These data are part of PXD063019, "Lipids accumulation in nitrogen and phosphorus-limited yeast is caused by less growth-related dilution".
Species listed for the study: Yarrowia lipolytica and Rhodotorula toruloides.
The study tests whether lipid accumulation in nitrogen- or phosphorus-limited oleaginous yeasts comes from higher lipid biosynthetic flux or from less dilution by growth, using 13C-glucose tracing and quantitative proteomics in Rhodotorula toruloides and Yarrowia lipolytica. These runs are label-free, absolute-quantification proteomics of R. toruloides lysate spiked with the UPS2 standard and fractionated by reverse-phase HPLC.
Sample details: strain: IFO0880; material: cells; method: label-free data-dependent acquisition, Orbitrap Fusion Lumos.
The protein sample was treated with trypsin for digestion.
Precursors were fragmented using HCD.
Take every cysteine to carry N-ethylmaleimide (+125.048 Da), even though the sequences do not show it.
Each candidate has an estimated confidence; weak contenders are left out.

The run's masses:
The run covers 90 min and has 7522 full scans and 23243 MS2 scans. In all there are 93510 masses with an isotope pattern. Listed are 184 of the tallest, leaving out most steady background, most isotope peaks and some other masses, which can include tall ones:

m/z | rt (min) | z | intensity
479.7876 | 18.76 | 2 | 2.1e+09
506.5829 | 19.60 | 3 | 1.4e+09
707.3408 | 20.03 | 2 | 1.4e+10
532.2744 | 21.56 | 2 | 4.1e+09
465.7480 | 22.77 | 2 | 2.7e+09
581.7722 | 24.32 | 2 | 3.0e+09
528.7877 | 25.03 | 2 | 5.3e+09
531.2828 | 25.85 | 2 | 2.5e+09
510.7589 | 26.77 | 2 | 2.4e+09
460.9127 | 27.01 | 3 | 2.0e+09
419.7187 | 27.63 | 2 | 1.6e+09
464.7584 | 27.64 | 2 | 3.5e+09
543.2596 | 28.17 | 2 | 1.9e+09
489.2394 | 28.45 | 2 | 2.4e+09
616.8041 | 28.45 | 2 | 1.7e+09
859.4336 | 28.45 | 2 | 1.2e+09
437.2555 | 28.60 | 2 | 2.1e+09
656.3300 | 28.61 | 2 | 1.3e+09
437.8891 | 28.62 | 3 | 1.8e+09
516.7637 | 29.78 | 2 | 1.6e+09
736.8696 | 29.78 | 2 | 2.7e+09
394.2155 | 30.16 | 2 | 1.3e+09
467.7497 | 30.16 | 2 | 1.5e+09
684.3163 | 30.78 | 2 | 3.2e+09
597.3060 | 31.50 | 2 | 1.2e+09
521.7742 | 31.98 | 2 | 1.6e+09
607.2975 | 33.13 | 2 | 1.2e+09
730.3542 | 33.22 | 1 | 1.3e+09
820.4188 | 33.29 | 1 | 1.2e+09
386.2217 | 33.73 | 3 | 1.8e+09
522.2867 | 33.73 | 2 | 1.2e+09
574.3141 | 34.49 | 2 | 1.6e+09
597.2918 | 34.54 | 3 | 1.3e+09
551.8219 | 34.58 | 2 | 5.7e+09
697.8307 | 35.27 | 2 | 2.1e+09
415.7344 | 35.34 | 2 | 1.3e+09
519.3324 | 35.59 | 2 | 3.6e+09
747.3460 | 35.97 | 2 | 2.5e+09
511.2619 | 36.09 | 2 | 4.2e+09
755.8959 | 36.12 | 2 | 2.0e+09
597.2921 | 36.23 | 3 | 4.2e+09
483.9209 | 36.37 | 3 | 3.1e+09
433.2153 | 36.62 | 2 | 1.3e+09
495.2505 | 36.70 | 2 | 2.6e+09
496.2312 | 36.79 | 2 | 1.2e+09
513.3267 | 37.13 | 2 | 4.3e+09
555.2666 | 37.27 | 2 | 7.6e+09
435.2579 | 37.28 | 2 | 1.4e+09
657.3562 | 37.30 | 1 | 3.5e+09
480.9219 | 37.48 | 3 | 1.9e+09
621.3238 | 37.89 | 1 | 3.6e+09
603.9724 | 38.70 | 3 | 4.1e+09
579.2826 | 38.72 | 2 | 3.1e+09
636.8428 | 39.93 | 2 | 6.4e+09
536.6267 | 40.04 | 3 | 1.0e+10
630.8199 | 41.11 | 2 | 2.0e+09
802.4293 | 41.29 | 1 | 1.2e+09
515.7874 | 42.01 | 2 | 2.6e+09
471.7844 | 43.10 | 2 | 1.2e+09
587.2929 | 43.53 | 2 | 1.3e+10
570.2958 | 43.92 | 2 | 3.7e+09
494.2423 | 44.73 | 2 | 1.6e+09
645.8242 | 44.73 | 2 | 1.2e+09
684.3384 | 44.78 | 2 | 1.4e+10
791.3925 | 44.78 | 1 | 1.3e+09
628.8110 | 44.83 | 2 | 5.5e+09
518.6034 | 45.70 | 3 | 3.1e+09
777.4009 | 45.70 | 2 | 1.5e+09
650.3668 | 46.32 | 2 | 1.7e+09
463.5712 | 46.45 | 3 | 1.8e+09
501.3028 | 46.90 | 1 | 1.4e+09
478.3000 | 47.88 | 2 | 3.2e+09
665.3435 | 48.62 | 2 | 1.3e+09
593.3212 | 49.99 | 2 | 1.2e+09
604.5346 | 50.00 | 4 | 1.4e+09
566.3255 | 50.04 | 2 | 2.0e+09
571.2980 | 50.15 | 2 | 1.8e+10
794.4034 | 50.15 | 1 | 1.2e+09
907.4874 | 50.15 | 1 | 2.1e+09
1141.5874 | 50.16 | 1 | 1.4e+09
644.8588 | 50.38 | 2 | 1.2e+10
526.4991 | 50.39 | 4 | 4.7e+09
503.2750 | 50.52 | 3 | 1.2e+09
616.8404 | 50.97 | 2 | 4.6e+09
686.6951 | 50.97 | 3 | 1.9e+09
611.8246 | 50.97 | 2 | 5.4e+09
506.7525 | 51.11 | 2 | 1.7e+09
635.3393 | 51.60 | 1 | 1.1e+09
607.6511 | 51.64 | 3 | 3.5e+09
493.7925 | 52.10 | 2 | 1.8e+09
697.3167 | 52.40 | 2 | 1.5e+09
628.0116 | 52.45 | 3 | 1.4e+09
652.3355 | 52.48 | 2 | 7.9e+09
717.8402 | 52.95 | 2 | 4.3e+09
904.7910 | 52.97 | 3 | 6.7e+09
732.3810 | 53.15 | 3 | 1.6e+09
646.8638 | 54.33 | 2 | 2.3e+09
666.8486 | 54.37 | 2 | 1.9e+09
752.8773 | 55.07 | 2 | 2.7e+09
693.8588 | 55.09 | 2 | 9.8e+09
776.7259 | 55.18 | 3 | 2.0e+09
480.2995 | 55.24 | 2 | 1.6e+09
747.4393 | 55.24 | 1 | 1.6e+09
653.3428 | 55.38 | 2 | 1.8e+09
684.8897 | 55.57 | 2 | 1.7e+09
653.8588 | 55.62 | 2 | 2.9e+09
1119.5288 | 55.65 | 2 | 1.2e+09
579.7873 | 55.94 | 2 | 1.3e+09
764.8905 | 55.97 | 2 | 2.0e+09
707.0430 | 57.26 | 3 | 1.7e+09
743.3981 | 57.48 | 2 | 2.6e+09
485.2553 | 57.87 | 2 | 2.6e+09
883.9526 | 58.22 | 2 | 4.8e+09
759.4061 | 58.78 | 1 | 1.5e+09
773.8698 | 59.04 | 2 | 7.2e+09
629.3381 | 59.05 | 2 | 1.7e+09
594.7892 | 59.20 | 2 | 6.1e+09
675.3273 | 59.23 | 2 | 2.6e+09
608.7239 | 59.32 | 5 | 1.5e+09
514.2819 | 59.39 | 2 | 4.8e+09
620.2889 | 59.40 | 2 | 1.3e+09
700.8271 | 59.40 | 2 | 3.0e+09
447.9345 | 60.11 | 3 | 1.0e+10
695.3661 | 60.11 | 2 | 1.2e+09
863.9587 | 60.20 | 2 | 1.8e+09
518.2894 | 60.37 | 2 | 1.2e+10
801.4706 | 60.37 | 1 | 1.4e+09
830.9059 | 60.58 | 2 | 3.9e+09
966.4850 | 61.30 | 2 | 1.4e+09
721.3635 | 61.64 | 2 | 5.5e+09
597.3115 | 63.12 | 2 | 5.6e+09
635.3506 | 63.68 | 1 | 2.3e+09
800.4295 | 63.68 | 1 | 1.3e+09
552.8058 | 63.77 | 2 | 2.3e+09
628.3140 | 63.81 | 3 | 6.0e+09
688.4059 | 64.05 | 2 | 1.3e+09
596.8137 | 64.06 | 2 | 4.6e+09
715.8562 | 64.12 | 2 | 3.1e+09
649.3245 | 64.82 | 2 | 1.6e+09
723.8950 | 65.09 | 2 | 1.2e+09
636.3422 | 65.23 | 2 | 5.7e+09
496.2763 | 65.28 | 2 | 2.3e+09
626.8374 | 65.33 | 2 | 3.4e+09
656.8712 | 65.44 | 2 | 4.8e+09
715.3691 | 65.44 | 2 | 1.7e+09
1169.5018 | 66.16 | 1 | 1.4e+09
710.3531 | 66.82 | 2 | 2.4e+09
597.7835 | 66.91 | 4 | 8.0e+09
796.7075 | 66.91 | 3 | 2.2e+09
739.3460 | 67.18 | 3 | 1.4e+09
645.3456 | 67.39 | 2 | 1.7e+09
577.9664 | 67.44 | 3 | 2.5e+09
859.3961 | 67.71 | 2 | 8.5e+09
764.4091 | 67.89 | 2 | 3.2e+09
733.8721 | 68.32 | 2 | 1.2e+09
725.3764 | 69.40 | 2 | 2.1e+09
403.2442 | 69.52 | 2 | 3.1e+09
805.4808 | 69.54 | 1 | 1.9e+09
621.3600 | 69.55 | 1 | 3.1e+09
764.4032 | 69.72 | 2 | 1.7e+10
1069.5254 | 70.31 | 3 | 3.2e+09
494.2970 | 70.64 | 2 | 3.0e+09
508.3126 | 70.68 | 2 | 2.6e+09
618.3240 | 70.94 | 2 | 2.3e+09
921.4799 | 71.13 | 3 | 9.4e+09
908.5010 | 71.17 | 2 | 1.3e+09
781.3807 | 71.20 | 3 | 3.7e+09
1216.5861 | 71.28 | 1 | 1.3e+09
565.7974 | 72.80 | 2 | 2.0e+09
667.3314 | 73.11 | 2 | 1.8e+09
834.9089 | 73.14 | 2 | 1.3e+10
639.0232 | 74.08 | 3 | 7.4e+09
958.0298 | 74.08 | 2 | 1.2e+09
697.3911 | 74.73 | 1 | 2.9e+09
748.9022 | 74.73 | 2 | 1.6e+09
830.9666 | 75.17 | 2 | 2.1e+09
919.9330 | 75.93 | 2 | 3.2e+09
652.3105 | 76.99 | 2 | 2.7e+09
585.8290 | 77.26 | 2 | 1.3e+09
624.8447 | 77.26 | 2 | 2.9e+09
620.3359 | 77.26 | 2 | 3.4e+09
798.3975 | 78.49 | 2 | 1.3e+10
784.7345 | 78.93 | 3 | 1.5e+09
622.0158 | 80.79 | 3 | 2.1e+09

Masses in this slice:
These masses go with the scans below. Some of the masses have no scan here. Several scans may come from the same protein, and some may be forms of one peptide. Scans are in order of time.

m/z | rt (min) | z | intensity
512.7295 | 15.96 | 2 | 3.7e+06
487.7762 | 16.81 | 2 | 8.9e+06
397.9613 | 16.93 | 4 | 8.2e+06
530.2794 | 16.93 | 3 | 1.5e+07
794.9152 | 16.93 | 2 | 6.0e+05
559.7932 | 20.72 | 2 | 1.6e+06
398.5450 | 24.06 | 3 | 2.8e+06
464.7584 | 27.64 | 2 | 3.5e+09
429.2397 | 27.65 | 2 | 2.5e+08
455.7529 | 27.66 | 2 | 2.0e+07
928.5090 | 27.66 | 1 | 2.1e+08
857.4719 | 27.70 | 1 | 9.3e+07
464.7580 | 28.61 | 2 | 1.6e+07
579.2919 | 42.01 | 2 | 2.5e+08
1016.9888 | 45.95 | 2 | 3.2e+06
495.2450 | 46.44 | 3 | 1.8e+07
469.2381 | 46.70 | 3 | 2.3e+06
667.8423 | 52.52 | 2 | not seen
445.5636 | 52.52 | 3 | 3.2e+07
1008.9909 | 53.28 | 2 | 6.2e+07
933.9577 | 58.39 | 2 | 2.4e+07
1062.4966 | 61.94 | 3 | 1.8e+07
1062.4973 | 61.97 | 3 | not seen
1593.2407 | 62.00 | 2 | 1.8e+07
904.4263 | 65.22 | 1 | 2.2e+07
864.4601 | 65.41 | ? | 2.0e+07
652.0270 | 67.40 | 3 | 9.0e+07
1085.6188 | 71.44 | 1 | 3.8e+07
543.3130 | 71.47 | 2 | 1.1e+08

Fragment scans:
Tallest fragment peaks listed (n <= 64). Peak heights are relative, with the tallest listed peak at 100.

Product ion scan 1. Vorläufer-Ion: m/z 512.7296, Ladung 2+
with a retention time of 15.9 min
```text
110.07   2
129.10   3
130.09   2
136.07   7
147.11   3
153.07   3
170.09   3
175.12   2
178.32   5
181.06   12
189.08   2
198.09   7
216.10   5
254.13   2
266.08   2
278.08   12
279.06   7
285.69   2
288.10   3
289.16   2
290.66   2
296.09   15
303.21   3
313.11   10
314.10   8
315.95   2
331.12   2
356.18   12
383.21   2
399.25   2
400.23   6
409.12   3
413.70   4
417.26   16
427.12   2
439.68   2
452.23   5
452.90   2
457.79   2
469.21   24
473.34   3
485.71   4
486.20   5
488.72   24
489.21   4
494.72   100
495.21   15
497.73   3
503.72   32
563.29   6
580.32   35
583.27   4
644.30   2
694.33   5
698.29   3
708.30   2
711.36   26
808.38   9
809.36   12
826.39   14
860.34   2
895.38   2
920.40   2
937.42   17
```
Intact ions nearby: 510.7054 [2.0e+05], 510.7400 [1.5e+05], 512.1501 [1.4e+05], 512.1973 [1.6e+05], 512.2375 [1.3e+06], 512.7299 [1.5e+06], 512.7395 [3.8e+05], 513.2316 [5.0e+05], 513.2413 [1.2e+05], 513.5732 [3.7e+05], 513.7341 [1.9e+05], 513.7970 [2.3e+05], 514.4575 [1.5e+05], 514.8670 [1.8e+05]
Possible identities: no peptide assigned

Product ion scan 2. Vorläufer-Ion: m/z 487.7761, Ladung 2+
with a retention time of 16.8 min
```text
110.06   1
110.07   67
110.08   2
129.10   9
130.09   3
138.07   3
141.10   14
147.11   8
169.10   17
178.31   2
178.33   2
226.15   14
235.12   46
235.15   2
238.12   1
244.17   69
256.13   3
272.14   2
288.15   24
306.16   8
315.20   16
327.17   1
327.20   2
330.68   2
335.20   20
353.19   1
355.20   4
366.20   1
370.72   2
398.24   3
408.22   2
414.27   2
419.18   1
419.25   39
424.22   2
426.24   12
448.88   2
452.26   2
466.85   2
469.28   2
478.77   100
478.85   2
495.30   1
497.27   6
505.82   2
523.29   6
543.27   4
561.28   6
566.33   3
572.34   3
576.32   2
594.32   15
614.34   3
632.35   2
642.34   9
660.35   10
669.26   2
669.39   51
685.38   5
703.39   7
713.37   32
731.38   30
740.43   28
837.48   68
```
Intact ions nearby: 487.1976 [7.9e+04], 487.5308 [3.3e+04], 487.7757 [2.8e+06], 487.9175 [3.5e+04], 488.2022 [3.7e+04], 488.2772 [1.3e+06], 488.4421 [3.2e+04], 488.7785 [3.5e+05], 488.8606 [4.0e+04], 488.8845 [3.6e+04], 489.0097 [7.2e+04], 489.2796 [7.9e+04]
Possible identities: {"HPAPSAVAPK": "almost certain, 99%"}
Source protein: SWR1-complex protein 4 (FGENESH: predicted gene_9.314, A0A0K3CK87)
Assigned peaks: 110.07: Imm-H, 129.10: y1-H2O+, 130.09: y1-NH3+, 141.10: int(PA-CO), 147.11: y1+, 169.10: int(PA), 226.15: y2-H2O+, 235.12: b2+, 238.12: int(APS-H2O), 244.17: y2+, 256.13: int(APS), 272.14: b6-H2O++, 288.15: b3-H2O+, 306.16: b3+, 315.20: y3+, 327.17: int(APSA), 330.68: b7++, 335.20: y7++, 353.19: int(PAPS), 355.20: int(PSAV), 366.20: b8++, 370.72: y8++, 414.27: y4+, 419.25: y9++, 424.22: int(PAPSA), 426.24: int(PSAVA), 478.77: parent-H2O++, 523.29: int(PAPSAV), 543.27: b6-H2O+, 561.28: b6+, 572.34: y6+, 632.35: a7+, 642.34: b7-H2O+, 660.35: b7+, 669.39: y7+, 703.39: a8+, 713.37: b8-H2O+, 731.38: b8+, 740.43: y8+, 837.48: y9+

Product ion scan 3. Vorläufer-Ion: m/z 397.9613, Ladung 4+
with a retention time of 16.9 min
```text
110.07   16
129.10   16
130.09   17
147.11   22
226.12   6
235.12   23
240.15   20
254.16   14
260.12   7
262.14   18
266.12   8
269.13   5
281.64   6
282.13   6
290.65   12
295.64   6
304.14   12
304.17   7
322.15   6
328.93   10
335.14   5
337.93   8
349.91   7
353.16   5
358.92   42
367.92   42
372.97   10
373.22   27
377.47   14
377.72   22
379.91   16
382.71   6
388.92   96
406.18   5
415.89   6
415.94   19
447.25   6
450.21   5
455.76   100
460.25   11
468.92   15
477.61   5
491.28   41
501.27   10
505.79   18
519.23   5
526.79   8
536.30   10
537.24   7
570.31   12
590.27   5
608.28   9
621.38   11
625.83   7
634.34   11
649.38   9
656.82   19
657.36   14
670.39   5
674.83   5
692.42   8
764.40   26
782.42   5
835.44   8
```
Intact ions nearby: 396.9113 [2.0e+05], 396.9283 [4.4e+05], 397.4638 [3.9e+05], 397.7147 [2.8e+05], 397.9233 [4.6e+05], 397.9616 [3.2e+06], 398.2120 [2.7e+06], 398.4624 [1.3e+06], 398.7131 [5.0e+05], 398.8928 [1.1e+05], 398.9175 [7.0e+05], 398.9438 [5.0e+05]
Possible identities: {"SPHQSAAPRPAGGLDK": "almost certain, 98%"}
Source protein: BY PROTMAP: gi|472586618|gb|EMS24137.1| histidine triad nucleotide binding protein [Rhodosporidium toruloides NP11] gi|647398027|emb|CDR41591.1| RHTO0S06e03290g1_1 [Rhodosporidium toruloides] (FGENESH: predicted gene_3.313, A0A0K3CFM1)
Assigned peaks: 110.07: Imm-H, 129.10: y1-H2O+, 130.09: y1-NH3+, 147.11: y1+, 226.12: int(PAG), 260.12: b5-H2O++, 262.14: y2+, 269.13: b5++, 295.64: b6-H2O++, 304.14: b3-H2O+, 304.17: y9+++, 322.15: b3+, 335.14: int(HQS-H2O), 353.16: int(HQS), 447.25: y9-NH3++, 450.21: b4+, 455.76: y9++, 468.92: y14+++, 491.28: y10++, 501.27: y15+++, 519.23: b5-H2O+, 526.79: y11++, 536.30: int(PRPAGG), 537.24: b5+, 570.31: y12++, 590.27: b6-H2O+, 608.28: b6+, 625.83: y13-NH3++, 634.34: y13++, 657.36: y7+

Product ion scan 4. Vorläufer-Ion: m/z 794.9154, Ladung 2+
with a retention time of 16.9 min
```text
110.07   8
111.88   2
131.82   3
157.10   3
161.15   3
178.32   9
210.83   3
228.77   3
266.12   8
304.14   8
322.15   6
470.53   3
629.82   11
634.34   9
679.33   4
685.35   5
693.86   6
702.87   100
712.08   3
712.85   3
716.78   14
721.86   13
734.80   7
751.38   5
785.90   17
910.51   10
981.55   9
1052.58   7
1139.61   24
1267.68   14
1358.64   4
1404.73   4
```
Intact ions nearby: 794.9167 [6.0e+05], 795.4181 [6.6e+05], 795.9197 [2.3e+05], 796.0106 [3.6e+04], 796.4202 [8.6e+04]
Possible identities: {"SPHQSAAPRPAGGLDK": "highly likely, 95%"}
Source protein: BY PROTMAP: gi|472586618|gb|EMS24137.1| histidine triad nucleotide binding protein [Rhodosporidium toruloides NP11] gi|647398027|emb|CDR41591.1| RHTO0S06e03290g1_1 [Rhodosporidium toruloides] (FGENESH: predicted gene_3.313, A0A0K3CFM1)
Assigned peaks: 110.07: Imm-H, 157.10: a2+, 266.12: int(HQ), 304.14: b3-H2O+, 322.15: b3+, 634.34: y13++, 679.33: b7+, 693.86: y14-H2O++, 702.87: y14++, 712.85: b15-H2O++, 721.86: b15++, 751.38: y15++, 785.90: parent-H2O++, 910.51: y9+, 981.55: y10+, 1052.58: y11+, 1139.61: y12+, 1267.68: y13+, 1404.73: y14+

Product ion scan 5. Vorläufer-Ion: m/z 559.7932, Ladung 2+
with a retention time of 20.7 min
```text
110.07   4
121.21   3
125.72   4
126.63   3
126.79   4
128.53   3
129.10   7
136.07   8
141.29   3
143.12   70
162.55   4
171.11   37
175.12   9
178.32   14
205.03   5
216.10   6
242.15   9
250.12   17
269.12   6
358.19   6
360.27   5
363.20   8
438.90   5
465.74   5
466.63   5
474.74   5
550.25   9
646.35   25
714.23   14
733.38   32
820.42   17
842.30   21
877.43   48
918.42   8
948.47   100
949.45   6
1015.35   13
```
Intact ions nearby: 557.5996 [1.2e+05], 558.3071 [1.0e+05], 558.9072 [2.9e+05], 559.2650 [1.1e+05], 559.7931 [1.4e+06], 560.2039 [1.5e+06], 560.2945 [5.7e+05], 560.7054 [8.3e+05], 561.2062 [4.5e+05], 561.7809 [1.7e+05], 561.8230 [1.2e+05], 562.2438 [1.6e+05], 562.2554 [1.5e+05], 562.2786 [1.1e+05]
Possible identities: {"AVAGSSSPVSTR": "almost certain, 99%"}
Source protein: Uncharacterized protein (FGENESH: predicted gene_9.258, A0A0K3CPD6)
Assigned peaks: 143.12: a2+, 171.11: b2+, 175.12: y1+, 216.10: int(AGS), 242.15: b3+, 358.19: y7-H2O++, 363.20: y3+, 474.74: y10++, 646.35: y6+, 733.38: y7+, 820.42: y8+, 877.43: y9+, 948.47: y10+

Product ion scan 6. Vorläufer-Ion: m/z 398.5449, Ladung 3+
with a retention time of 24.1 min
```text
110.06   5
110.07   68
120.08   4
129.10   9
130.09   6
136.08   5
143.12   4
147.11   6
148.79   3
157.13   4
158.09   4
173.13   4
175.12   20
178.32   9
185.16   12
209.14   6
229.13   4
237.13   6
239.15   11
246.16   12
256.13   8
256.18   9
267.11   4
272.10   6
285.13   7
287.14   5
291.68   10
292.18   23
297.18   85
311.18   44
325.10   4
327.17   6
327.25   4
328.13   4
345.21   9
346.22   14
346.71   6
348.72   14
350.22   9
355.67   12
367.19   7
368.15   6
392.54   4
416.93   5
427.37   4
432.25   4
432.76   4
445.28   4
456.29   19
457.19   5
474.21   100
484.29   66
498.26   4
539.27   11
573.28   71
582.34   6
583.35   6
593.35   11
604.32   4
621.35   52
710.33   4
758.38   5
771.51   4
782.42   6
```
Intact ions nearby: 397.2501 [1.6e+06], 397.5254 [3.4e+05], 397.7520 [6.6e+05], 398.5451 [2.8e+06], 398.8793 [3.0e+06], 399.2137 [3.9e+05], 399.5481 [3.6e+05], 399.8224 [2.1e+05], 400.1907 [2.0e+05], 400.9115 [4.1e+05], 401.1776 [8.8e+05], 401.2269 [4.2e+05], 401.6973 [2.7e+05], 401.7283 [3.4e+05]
Possible identities: {"VRVEHVCAR": "almost certain, 99%"}
Source protein: Diphthine--ammonia ligase (FGENESH: predicted gene_13.238, A0A0K3CPB8)
Assigned peaks: 110.07: Imm-H, 120.08: b2-NH3++, 158.09: y1-NH3+, 175.12: y1+, 209.14: int(HV-CO), 229.13: y2-NH3+, 237.13: int(HV), 239.15: b2-NH3+, 246.16: y2+, 256.18: b2+, 267.11: int(EH), 287.14: y4++, 311.18: b5++, 327.25: a3+, 328.13: int(VC), 355.67: y5++, 392.54: parent-H2O+++, 456.29: a4+, 457.19: y3-NH3+, 474.21: y3+, 484.29: b4+, 539.27: y8-NH3++, 573.28: y4+, 593.35: a5+, 604.32: b5-NH3+, 621.35: b5+

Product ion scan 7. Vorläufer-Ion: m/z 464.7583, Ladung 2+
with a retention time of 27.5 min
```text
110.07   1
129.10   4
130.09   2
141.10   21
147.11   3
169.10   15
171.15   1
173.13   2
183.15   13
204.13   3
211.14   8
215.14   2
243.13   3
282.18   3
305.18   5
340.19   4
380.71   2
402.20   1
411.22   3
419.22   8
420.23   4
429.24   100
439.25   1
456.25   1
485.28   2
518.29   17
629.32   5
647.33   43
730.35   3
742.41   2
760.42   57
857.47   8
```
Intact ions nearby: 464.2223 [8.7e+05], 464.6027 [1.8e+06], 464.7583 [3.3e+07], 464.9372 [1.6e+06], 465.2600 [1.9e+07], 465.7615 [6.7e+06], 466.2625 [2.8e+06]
Possible identities: {"APLEVNTGK": "almost certain, 99%"}
Source protein: Cytochrome c oxidase subunit IV (AAT19DRAFT_13628, A0A2T0AC31)
Assigned peaks: 129.10: y1-H2O+, 130.09: y1-NH3+, 141.10: a2+, 147.11: y1+, 169.10: b2+, 183.15: int(PL-CO), 204.13: y2+, 211.14: int(PL), 215.14: int(LE-CO), 243.13: int(LE), 282.18: b3+, 305.18: y3+, 340.19: int(PLE), 380.71: y7++, 402.20: y4-NH3+, 411.22: b4+, 419.22: y4+, 420.23: y8-H2O++, 429.24: y8++, 439.25: int(PLEV), 456.25: parent-NH3++, 518.29: y5+, 629.32: y6-H2O+, 647.33: y6+, 742.41: y7-H2O+, 760.42: y7+, 857.47: y8+

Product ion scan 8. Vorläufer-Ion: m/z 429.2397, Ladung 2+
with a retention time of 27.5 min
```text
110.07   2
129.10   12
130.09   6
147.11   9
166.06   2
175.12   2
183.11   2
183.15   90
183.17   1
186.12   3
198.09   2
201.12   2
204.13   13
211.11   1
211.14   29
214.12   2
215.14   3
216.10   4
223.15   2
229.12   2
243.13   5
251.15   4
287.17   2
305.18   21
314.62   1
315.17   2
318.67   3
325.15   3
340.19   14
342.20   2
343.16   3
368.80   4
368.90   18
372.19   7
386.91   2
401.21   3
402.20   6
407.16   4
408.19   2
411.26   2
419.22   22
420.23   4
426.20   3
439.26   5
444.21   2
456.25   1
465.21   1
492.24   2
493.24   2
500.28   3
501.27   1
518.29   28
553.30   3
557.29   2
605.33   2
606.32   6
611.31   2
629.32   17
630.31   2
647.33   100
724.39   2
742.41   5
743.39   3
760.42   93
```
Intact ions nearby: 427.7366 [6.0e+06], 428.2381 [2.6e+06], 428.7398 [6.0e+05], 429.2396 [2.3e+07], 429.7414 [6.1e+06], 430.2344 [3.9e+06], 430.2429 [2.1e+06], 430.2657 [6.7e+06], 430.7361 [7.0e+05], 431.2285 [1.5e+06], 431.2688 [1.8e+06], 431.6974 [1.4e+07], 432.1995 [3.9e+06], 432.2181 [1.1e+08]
Relative to scan 7, this peptide measures about 71.04 Da lighter. The two peak together, so the shorter may have broken off the longer in the ion source. Recurring here: scan 7's y1+, y2+, y3+, y4+, y5+, y6+ and y7+. Moved by the same mass: scan 7's b3+ to 211.14 (b2+ here), b4+ to 340.19 (b3+ here).
Possible identities: {"PLEVNTGK": "almost certain, 99%"}
Source protein: Cytochrome c oxidase subunit IV (AAT19DRAFT_13628, A0A2T0AC31)
Assigned peaks: 129.10: y1-H2O+, 130.09: y1-NH3+, 147.11: y1+, 183.15: a2+, 186.12: y2-H2O+, 198.09: int(NT-H2O), 201.12: int(EV-CO), 204.13: y2+, 211.11: int(EV-H2O), 211.14: b2+, 214.12: int(VN), 215.14: int(LE-CO), 216.10: int(NT), 229.12: int(EV), 243.13: int(LE), 287.17: y3-H2O+, 305.18: y3+, 315.17: y6-H2O++, 325.15: int(EVN-H2O), 340.19: b3+, 342.20: int(LEV), 343.16: int(EVN), 401.21: y4-H2O+, 402.20: y4-NH3+, 411.26: a4+, 419.22: y4+, 420.23: parent-H2O++, 439.26: b4+, 444.21: int(EVNT), 456.25: int(LEVN), 500.28: y5-H2O+, 501.27: y5-NH3+, 518.29: y5+, 553.30: b5+, 629.32: y6-H2O+, 630.31: y6-NH3+, 647.33: y6+, 742.41: y7-H2O+, 743.39: y7-NH3+, 760.42: y7+

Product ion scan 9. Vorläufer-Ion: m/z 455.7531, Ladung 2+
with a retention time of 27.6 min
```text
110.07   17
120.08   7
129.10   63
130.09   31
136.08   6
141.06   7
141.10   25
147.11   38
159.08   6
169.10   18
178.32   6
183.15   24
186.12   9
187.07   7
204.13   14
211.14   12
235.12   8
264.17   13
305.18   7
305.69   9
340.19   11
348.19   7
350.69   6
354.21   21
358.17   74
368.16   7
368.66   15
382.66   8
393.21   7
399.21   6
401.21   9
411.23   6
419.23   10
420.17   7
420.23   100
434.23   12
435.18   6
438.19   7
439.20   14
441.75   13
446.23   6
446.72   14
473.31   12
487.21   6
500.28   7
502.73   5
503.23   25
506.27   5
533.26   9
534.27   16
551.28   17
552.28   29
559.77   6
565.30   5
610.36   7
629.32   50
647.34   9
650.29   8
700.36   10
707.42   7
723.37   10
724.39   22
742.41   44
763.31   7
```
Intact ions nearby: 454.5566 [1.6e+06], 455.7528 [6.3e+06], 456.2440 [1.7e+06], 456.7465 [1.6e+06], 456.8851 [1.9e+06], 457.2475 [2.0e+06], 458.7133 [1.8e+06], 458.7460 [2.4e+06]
Relative to scan 7, this peptide measures about 18.01 Da lighter. The peaks in common include that scan's b2+, y1+, y2+, y3+ and y4+. Shifted by that mass, divided by the ion's charge: scan 7's b4+ to 393.21, y6+ to 629.32, y7+ to 742.41, y8++ to 420.23.
Possible identities: {"APLE[Dehydrated]VNTGK": "about even, 50%", "APLEVNT[Dehydrated]GK": "less likely, 20%"}
Source protein: Cytochrome c oxidase subunit IV (AAT19DRAFT_13628, A0A2T0AC31), if the peptide is right
Assigned peaks, taking the likeliest candidate: 129.10: y1-H2O+, 130.09: y1-NH3+, 141.10: a2+, 147.11: y1+, 169.10: b2+, 186.12: y2-H2O+, 204.13: y2+, 264.17: b3-H2O+, 305.18: y3+, 393.21: b4+, 401.21: y4-H2O+, 411.23: y8-H2O++, 419.23: y4+, 420.23: y8++, 500.28: y5-H2O+, 629.32: y6+, 724.39: y7-H2O+, 742.41: y7+

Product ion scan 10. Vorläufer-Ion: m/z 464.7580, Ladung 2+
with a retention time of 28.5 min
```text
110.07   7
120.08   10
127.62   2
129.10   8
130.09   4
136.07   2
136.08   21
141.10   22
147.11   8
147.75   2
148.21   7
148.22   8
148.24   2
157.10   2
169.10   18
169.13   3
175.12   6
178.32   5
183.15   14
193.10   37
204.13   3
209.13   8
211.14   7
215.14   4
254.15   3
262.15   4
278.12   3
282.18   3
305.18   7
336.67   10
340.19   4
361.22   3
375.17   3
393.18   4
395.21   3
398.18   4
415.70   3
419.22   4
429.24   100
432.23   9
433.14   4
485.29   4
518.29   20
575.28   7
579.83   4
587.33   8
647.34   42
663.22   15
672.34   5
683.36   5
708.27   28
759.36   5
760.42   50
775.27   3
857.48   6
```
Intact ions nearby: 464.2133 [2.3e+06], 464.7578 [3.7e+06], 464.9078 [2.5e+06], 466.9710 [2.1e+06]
The same precursor as scan 7. Shared peaks include scan 7's y2+, y3+, y4+, y5+, y6+, y7+, y8+ and y8++.
Possible identities: {"APLEVNTGK": "almost certain, 99%"}
Source protein: Cytochrome c oxidase subunit IV (AAT19DRAFT_13628, A0A2T0AC31)
Assigned peaks: 129.10: y1-H2O+, 130.09: y1-NH3+, 141.10: a2+, 147.11: y1+, 169.10: b2+, 183.15: int(PL-CO), 204.13: y2+, 211.14: int(PL), 282.18: b3+, 305.18: y3+, 340.19: int(PLE), 419.22: y4+, 429.24: y8++, 518.29: y5+, 647.34: y6+, 760.42: y7+, 857.48: y8+

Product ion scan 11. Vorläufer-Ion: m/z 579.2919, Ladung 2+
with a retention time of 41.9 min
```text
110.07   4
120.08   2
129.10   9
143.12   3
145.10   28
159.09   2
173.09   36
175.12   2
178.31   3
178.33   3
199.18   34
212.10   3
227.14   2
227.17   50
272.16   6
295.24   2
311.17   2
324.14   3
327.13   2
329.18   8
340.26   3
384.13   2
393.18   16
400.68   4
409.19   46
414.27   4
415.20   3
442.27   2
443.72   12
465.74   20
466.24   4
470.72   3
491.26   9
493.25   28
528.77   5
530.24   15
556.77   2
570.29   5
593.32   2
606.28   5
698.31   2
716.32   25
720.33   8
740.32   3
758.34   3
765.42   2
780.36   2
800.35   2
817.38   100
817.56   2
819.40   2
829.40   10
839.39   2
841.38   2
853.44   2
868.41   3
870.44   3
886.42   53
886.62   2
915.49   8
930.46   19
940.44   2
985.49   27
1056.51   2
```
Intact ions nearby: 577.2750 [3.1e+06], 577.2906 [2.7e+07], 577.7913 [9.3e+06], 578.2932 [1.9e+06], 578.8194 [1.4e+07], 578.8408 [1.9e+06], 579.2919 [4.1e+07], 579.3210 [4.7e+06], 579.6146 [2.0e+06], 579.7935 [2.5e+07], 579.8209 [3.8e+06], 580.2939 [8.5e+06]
Possible identities: unassigned

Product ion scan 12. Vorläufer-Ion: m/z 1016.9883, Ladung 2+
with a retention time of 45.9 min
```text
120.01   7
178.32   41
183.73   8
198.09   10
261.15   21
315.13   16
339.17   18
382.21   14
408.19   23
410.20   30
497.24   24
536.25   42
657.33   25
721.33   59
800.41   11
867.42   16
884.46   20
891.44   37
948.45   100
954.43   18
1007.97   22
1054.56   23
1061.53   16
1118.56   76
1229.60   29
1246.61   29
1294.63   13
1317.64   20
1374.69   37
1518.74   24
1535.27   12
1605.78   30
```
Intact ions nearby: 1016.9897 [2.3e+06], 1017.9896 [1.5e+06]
Possible identities: {"EGIGASGSGAQGLGGLGQGAM[Oxidation]GGK": "almost certain, 99%"}
Source protein: SWR1-complex protein 4 (FGENESH: predicted gene_9.314, A0A0K3CK87)
Assigned peaks: 261.15: y3+, 339.17: b4-H2O+, 408.19: y4+, 410.20: b5-H2O+, 497.24: b6-H2O+, 536.25: y6+, 657.33: y8-CH4SO+, 721.33: y8+, 867.42: y21++, 884.46: y11-CH4SO+, 891.44: y10+, 948.45: y11+, 954.43: b12-H2O+, 1007.97: parent-H2O++, 1054.56: y13-CH4SO+, 1061.53: y12+, 1118.56: y13+, 1229.60: y14-NH3+, 1246.61: y14+, 1294.63: b16-H2O+, 1317.64: y15+, 1374.69: y16+, 1518.74: y18+, 1605.78: y19+

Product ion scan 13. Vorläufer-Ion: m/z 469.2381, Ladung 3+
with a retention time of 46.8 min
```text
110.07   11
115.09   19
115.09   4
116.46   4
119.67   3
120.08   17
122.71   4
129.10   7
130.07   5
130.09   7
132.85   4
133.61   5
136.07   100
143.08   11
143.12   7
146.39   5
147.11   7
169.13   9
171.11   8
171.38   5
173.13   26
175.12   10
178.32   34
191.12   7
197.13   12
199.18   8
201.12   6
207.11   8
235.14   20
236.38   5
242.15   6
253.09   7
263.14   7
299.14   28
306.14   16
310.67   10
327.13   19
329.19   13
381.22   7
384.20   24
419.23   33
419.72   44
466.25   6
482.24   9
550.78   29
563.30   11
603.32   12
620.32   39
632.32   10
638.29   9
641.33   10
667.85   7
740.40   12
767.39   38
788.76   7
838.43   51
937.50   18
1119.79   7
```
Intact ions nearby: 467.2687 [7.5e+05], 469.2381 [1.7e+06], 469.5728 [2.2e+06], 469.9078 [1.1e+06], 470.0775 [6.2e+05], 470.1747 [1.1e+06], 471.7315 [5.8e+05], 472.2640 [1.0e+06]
Possible identities: {"AAYYVAFGPHGPR": "almost certain, 99%"}
Source protein: Cytochrome c oxidase subunit IV (AAT19DRAFT_13628, A0A2T0AC31)
Assigned peaks: 110.07: Imm-H, 115.09: a2+, 120.08: Imm-F, 136.07: Imm-Y, 143.08: b2+, 143.12: int(VA-CO), 171.11: int(VA), 175.12: y1+, 235.14: int(YV-CO), 263.14: int(YV), 299.14: int(YY-CO), 306.14: b3+, 310.67: y6++, 327.13: int(YY), 329.19: y3+, 384.20: y7++, 419.72: y8++, 466.25: y4+, 550.78: y10++, 563.30: y5+, 620.32: y6+, 632.32: y11++, 767.39: y7+, 838.43: y8+, 937.50: y9+

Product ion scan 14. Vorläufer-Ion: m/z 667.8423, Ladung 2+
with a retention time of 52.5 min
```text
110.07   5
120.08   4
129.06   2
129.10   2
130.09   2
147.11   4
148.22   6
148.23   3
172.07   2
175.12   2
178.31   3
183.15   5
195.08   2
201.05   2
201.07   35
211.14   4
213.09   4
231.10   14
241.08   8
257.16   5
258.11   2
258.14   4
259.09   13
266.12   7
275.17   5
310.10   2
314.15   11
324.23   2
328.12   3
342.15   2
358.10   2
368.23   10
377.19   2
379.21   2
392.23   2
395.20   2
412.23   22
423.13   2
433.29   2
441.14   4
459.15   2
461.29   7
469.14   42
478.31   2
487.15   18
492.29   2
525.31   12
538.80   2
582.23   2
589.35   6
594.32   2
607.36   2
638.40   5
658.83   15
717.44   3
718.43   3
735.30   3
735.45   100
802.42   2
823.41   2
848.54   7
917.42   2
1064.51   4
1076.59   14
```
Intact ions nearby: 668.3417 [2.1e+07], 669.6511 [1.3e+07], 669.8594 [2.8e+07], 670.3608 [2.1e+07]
Possible identities: {"EECLPIIHQK": "almost certain, 99%"}
Source protein: Phytanoyl-CoA dioxygenase (AAT19DRAFT_11964, A0A2T0AEV2)
Assigned peaks: 110.07: Imm-H, 129.10: y1-H2O+, 130.09: y1-NH3+, 147.11: y1+, 183.15: int(LP-CO), 211.14: int(LP), 231.10: a2+, 241.08: b2-H2O+, 257.16: y2-H2O+, 258.14: y2-NH3+, 259.09: b2+, 266.12: int(HQ), 275.17: y2+, 314.15: int(CL-CO), 324.23: int(LPI), 342.15: int(CL), 368.23: y6++, 379.21: int(IHQ), 412.23: y3+, 459.15: a3+, 461.29: int(PIIH), 469.14: b3-H2O+, 487.15: b3+, 525.31: y4+, 538.80: y8++, 582.23: b4-H2O+, 589.35: int(PIIHQ), 594.32: y9-H2O++, 638.40: y5+, 658.83: parent-H2O++, 718.43: y6-NH3+, 735.45: y6+, 848.54: y7+, 1076.59: y8+

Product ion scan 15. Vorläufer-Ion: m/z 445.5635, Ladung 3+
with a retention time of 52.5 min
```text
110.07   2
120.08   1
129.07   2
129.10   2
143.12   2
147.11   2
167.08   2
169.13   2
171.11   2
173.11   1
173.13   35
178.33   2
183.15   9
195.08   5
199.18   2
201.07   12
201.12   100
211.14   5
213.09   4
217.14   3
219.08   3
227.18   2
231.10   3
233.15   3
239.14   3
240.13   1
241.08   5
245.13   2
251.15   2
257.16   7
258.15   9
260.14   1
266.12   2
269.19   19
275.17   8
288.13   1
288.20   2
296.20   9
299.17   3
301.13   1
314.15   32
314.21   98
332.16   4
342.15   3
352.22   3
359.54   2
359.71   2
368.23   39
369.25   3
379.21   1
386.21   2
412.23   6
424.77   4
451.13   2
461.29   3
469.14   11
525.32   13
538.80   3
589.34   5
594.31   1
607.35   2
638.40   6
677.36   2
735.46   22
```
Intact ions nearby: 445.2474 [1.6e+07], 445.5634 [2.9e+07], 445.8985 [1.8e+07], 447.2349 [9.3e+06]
The same neutral mass as scan 14, in a different charge state and at about the same time. The peaks in common include that scan's y1+, y2+, y3+, y4+, y5+, y6+, y6++ and y8++.
Possible identities: {"EECLPIIHQK": "almost certain, 99%"}
Source protein: Phytanoyl-CoA dioxygenase (AAT19DRAFT_11964, A0A2T0AEV2)
Assigned peaks: 110.07: Imm-H, 129.10: y1-H2O+, 147.11: y1+, 231.10: a2+, 241.08: b2-H2O+, 257.16: y2-H2O+, 258.15: y2-NH3+, 275.17: y2+, 359.54: y8+++, 359.71: y6-NH3++, 368.23: y6++, 379.21: int(IHQ), 412.23: y3+, 424.77: y7++, 461.29: int(PIIH), 469.14: b3-H2O+, 525.32: y4+, 538.80: y8++, 594.31: y9-H2O++, 638.40: y5+, 735.46: y6+

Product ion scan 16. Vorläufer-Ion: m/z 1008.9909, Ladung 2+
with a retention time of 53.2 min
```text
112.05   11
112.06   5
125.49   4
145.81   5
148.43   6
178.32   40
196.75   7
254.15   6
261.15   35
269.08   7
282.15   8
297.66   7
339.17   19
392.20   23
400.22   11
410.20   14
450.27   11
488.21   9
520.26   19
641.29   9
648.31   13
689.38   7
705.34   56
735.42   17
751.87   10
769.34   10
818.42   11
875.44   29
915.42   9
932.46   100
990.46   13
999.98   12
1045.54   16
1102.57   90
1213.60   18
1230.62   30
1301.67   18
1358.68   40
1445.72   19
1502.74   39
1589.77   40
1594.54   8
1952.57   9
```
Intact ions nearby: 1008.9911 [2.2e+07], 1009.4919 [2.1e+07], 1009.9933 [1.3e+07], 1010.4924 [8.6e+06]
Relative to scan 12, the neutral mass is about 15.99 Da lighter. Shared peaks include that scan's y3+. Moved by the same mass: that scan's y4+ to 392.20, y6+ to 520.26, y8+ to 705.34, y10+ to 875.44, y11+ to 932.46.
Possible identities: {"EGIGASGSGAQGLGGLGQGAMGGK": "almost certain, 99%"}
Source protein: SWR1-complex protein 4 (FGENESH: predicted gene_9.314, A0A0K3CK87)
Assigned peaks: 261.15: y3+, 282.15: b3-H2O+, 339.17: b4-H2O+, 392.20: y4+, 410.20: b5-H2O+, 520.26: y6+, 641.29: b8-H2O+, 648.31: y7+, 705.34: y8+, 751.87: y18++, 769.34: b10-H2O+, 818.42: y9+, 875.44: y10+, 915.42: b11+, 932.46: y11+, 999.98: parent-H2O++, 1045.54: y12+, 1102.57: y13+, 1213.60: y14-NH3+, 1230.62: y14+, 1301.67: y15+, 1358.68: y16+, 1445.72: y17+, 1502.74: y18+, 1589.77: y19+

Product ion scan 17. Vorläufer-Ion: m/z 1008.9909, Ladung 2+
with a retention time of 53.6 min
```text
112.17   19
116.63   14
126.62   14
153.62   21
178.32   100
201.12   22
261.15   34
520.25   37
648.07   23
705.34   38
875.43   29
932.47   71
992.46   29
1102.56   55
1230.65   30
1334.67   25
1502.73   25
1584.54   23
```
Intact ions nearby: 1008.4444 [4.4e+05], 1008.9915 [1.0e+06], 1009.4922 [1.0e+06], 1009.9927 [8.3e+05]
Same precursor as scan 16 and at about the same time. The peaks in common include that scan's y3+, y6+, y8+, y10+, y11+, y13+ and y18+.
Possible identities: {"EGIGASGSGAQGLGGLGQGAMGGK": "highly likely, 90%"}
Source protein: SWR1-complex protein 4 (FGENESH: predicted gene_9.314, A0A0K3CK87)
Assigned peaks: 261.15: y3+, 520.25: y6+, 705.34: y8+, 875.43: y10+, 932.47: y11+, 1102.56: y13+, 1230.65: y14+, 1502.73: y18+

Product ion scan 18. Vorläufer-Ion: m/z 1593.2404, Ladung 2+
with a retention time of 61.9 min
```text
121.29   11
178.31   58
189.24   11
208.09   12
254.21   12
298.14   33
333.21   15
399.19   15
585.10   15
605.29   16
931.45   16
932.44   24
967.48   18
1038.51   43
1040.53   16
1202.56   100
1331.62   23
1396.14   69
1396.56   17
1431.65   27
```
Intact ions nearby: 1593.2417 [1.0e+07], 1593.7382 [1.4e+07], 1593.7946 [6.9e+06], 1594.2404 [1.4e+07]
Possible identities: {"EPVAPEATTAAPDESLFEQPGQGQDESASVK": "about even, 60%"}
Source protein: Uncharacterized protein (FGENESH: predicted gene_9.258, A0A0K3CPD6), if the peptide is right
Assigned peaks: 298.14: int(APE), 333.21: y3+, 399.19: int(PEAT), 605.29: b6-H2O+, 967.48: b10+, 1038.51: b11+, 1202.56: y12+

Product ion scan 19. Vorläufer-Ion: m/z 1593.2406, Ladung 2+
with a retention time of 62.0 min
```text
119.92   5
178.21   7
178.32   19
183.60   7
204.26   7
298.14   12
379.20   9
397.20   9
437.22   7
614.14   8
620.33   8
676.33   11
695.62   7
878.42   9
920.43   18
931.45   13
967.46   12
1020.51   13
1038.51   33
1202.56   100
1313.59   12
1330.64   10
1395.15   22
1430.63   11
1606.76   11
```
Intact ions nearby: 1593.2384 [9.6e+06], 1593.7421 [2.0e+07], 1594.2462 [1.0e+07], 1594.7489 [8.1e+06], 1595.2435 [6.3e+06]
Possible identities: {"EPVAPEATTAAPDESLFEQPGQGQDESASVK": "highly likely, 90%"}
Source protein: Uncharacterized protein (FGENESH: predicted gene_9.258, A0A0K3CPD6)
Assigned peaks: 298.14: int(APE), 379.20: b4-H2O+, 397.20: b4+, 620.33: y6+, 676.33: b7-H2O+, 878.42: b9-H2O+, 920.43: y9+, 967.46: b10+, 1020.51: b11-H2O+, 1038.51: b11+, 1202.56: y12+, 1313.59: y13-NH3+, 1330.64: y13+, 1395.15: y27++, 1606.76: y15+

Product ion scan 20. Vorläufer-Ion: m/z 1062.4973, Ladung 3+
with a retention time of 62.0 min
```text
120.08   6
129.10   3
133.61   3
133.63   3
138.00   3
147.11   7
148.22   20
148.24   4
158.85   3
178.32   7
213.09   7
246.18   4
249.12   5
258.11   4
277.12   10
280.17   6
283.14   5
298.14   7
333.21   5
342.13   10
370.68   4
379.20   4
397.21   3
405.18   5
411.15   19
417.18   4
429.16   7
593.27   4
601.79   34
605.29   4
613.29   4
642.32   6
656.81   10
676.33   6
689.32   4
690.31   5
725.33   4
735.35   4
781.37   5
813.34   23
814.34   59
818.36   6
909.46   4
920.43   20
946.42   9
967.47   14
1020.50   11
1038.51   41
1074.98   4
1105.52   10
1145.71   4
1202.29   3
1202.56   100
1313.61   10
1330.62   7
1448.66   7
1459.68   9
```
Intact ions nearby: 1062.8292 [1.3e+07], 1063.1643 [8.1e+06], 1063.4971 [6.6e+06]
The same neutral mass as scan 19, at another charge and at about the same time. The peaks in common include that scan's b4+, b10+, b11+, y9+, y12+ and y13+.
Possible identities: {"EPVAPEATTAAPDESLFEQPGQGQDESASVK": "highly likely, 90%"}
Source protein: Uncharacterized protein (FGENESH: predicted gene_9.258, A0A0K3CPD6)
Assigned peaks: 120.08: Imm-F, 129.10: y1-H2O+, 147.11: y1+, 213.09: int(PD), 246.18: y2+, 249.12: int(FE-CO), 258.11: int(EQ), 277.12: int(FE), 283.14: int(QPG), 298.14: int(APE), 333.21: y3+, 342.13: int(PDE), 379.20: b4-H2O+, 397.21: b4+, 405.18: int(FEQ), 429.16: int(PDES), 593.27: y12-NH3++, 601.79: y12++, 605.29: b6-H2O+, 656.81: y13-H2O++, 676.33: b7-H2O+, 735.35: y7+, 920.43: y9+, 967.47: b10+, 1020.50: b11-H2O+, 1038.51: b11+, 1105.52: y11+, 1202.56: y12+, 1313.61: y13-NH3+, 1330.62: y13+, 1448.66: b15-H2O+, 1459.68: y14+

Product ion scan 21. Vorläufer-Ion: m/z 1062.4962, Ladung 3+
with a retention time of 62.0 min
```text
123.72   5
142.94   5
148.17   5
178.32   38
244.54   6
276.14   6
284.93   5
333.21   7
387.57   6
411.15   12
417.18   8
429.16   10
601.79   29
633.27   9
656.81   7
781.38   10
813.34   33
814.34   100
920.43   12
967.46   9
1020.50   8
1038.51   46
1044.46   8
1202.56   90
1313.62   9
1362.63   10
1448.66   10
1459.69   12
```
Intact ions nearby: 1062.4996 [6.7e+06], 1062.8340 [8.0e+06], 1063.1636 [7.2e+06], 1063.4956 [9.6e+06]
Same neutral mass as scan 19, in a different charge state and at about the same time. Shared peaks include scan 19's b10+, b11+, y9+ and y12+.
Possible identities: {"EPVAPEATTAAPDESLFEQPGQGQDESASVK": "about even, 60%"}
Source protein: Uncharacterized protein (FGENESH: predicted gene_9.258, A0A0K3CPD6), if the peptide is right
Assigned peaks: 333.21: y3+, 429.16: int(PDES), 601.79: y12++, 656.81: y13-H2O++, 920.43: y9+, 967.46: b10+, 1020.50: b11-H2O+, 1038.51: b11+, 1202.56: y12+, 1448.66: b15-H2O+

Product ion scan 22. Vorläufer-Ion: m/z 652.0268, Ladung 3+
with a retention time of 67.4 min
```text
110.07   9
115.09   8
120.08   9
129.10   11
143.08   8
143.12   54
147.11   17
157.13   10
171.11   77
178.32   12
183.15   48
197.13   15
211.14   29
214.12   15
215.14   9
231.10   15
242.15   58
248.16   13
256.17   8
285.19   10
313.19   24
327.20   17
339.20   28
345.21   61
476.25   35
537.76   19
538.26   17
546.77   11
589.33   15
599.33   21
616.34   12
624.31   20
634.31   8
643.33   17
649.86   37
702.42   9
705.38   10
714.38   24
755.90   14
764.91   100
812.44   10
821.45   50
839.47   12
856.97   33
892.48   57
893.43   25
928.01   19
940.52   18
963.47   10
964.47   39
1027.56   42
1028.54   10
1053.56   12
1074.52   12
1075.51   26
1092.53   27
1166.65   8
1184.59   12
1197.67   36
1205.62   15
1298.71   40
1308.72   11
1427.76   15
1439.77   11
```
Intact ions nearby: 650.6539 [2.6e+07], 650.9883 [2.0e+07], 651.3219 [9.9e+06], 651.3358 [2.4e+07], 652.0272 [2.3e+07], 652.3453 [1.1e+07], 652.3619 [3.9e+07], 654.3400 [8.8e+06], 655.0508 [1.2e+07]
Possible identities: {"VAAALTETGLSTHLIMPTK": "almost certain, 99%"}
Source protein: SWR1-complex protein 4 (FGENESH: predicted gene_9.314, A0A0K3CK87)
Assigned peaks: 110.07: Imm-H, 115.09: int(AA-CO), 129.10: y1-H2O+, 143.08: int(AA), 143.12: a2+, 147.11: y1+, 171.11: b2+, 197.13: int(LT-H2O), 214.12: int(AAA), 215.14: int(LT), 231.10: int(TE), 242.15: b3+, 248.16: y2+, 256.17: int(AAL), 285.19: a4+, 313.19: b4+, 327.20: y3-H2O+, 345.21: y3+, 476.25: y4+, 589.33: y5+, 599.33: y11++, 649.86: y12++, 702.42: y6+, 705.38: y13-H2O++, 714.38: y13++, 755.90: y14-H2O++, 764.91: y14++, 812.44: y15-H2O++, 821.45: y15++, 839.47: y7+, 856.97: y16++, 892.48: y17++, 928.01: y18++, 940.52: y8+, 1027.56: y9+, 1197.67: y11+, 1298.71: y12+, 1427.76: y13+

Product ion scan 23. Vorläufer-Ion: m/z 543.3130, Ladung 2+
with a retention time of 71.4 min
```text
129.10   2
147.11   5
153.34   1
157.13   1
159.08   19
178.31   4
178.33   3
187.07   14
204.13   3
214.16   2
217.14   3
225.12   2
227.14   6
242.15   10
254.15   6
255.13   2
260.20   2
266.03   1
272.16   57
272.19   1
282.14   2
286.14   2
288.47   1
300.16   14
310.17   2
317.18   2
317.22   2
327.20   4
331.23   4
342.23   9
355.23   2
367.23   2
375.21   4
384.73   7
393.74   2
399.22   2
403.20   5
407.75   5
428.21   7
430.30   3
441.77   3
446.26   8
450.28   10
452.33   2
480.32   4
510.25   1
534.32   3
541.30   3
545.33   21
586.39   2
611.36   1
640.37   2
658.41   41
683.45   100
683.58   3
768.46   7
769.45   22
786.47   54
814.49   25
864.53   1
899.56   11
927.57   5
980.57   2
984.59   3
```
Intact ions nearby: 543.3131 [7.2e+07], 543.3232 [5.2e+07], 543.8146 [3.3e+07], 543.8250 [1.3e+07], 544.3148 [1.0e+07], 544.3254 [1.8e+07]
Possible identities: {"DAIQIVDALK": "almost certain, 99%"}
Source protein: PX domain-containing protein (AAT19DRAFT_9228, A0A2T0AJP6)
Assigned peaks: 129.10: y1-H2O+, 147.11: y1+, 159.08: a2+, 187.07: b2+, 214.16: int(IQ-CO), 242.15: int(IQ), 260.20: y2+, 272.16: a3+, 282.14: b3-H2O+, 286.14: int(VDA), 300.16: b3+, 331.23: y3+, 355.23: int(IQI), 384.73: y7-H2O++, 393.74: y7++, 399.22: int(IVDA), 428.21: b4+, 441.77: y8-NH3++, 446.26: y4+, 450.28: y8++, 541.30: b5+, 545.33: y5+, 640.37: b6+, 658.41: y6+, 768.46: y7-H2O+, 769.45: y7-NH3+, 786.47: y7+, 899.56: y8+
Probably co-isolated: TGLMPGVLLGK (2+), giving 204.13: y2+, 317.22: y3+, 403.20: b4+, 430.30: y4+, 586.39: y6+, 683.45: y7+, 814.49: y8+, 927.57: y9+, 984.59: y10+

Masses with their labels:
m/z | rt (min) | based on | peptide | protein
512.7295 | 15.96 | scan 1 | unlabelled | -
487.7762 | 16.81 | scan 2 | HPAPSAVAPK | SWR1-complex protein 4 (A0A0K3CK87)
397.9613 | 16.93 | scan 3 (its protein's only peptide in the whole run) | SPHQSAAPRPAGGLDK | BY PROTMAP: gi|472586618|gb|EMS24137.1| histidine triad nucleotide binding protein [Rhodosporidium toruloides NP11] gi|647398027|emb|CDR41591.1| RHTO0S06e03290g1_1 [Rhodosporidium toruloides] (A0A0K3CFM1) (rests on one peptide)
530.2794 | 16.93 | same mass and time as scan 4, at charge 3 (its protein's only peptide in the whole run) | SPHQSAAPRPAGGLDK | BY PROTMAP: gi|472586618|gb|EMS24137.1| histidine triad nucleotide binding protein [Rhodosporidium toruloides NP11] gi|647398027|emb|CDR41591.1| RHTO0S06e03290g1_1 [Rhodosporidium toruloides] (A0A0K3CFM1) (rests on one peptide)
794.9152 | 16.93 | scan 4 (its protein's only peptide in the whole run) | SPHQSAAPRPAGGLDK | BY PROTMAP: gi|472586618|gb|EMS24137.1| histidine triad nucleotide binding protein [Rhodosporidium toruloides NP11] gi|647398027|emb|CDR41591.1| RHTO0S06e03290g1_1 [Rhodosporidium toruloides] (A0A0K3CFM1) (rests on one peptide)
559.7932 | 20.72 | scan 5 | AVAGSSSPVSTR | Uncharacterized protein (A0A0K3CPD6)
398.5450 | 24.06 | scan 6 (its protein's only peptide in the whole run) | VRVEHVCAR | Diphthine--ammonia ligase (A0A0K3CPB8) (rests on one peptide)
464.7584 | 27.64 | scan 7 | APLEVNTGK | Cytochrome c oxidase subunit IV (A0A2T0AC31)
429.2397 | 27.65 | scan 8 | PLEVNTGK | Cytochrome c oxidase subunit IV (A0A2T0AC31)
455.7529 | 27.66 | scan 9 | APLE[Dehydrated]VNTGK (uncertain) | Cytochrome c oxidase subunit IV (A0A2T0AC31), if the peptide is right
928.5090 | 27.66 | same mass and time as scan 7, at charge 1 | APLEVNTGK | Cytochrome c oxidase subunit IV (A0A2T0AC31)
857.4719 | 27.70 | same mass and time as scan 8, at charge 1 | PLEVNTGK | Cytochrome c oxidase subunit IV (A0A2T0AC31)
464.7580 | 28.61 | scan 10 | APLEVNTGK | Cytochrome c oxidase subunit IV (A0A2T0AC31)
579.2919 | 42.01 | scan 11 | unlabelled | -
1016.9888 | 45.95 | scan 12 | EGIGASGSGAQGLGGLGQGAM[Oxidation]GGK | SWR1-complex protein 4 (A0A0K3CK87)
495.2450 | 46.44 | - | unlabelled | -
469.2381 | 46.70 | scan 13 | AAYYVAFGPHGPR | Cytochrome c oxidase subunit IV (A0A2T0AC31)
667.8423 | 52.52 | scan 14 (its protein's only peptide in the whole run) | EECLPIIHQK | Phytanoyl-CoA dioxygenase (A0A2T0AEV2) (rests on one peptide)
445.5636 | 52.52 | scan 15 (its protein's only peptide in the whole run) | EECLPIIHQK | Phytanoyl-CoA dioxygenase (A0A2T0AEV2) (rests on one peptide)
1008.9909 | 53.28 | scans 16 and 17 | EGIGASGSGAQGLGGLGQGAMGGK | SWR1-complex protein 4 (A0A0K3CK87)
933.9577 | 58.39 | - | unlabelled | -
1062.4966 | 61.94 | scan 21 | EPVAPEATTAAPDESLFEQPGQGQDESASVK (uncertain) | Uncharacterized protein (A0A0K3CPD6), if the peptide is right
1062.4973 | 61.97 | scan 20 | EPVAPEATTAAPDESLFEQPGQGQDESASVK | Uncharacterized protein (A0A0K3CPD6)
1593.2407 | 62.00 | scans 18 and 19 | EPVAPEATTAAPDESLFEQPGQGQDESASVK | Uncharacterized protein (A0A0K3CPD6)
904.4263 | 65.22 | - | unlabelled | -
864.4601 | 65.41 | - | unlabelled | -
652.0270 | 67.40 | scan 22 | VAAALTETGLSTHLIMPTK | SWR1-complex protein 4 (A0A0K3CK87)
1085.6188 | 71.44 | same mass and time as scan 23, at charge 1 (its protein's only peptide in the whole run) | DAIQIVDALK | PX domain-containing protein (A0A2T0AJP6) (rests on one peptide)
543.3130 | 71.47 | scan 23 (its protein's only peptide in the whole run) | DAIQIVDALK | PX domain-containing protein (A0A2T0AJP6) (rests on one peptide)

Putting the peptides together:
- Scans 2, 12, 16, 17 and 22: 3 peptides of SWR1-complex protein 4 (FGENESH: predicted gene_9.314, A0A0K3CK87). These scans cover residues 291-314, 360-369 and 394-412 of its 493 residues.
- Scans 5, 19 and 20: 2 peptides of Uncharacterized protein (FGENESH: predicted gene_9.258, A0A0K3CPD6). These scans cover residues 523-553 and 790-801 of its 931 residues. Scans 18 and 21 may belong here too.
- Scans 7, 8, 10 and 13: 3 peptides of Cytochrome c oxidase subunit IV (AAT19DRAFT_13628, A0A2T0AC31). These scans cover residues 68-89 of its 155 residues. Scan 9 may belong here too.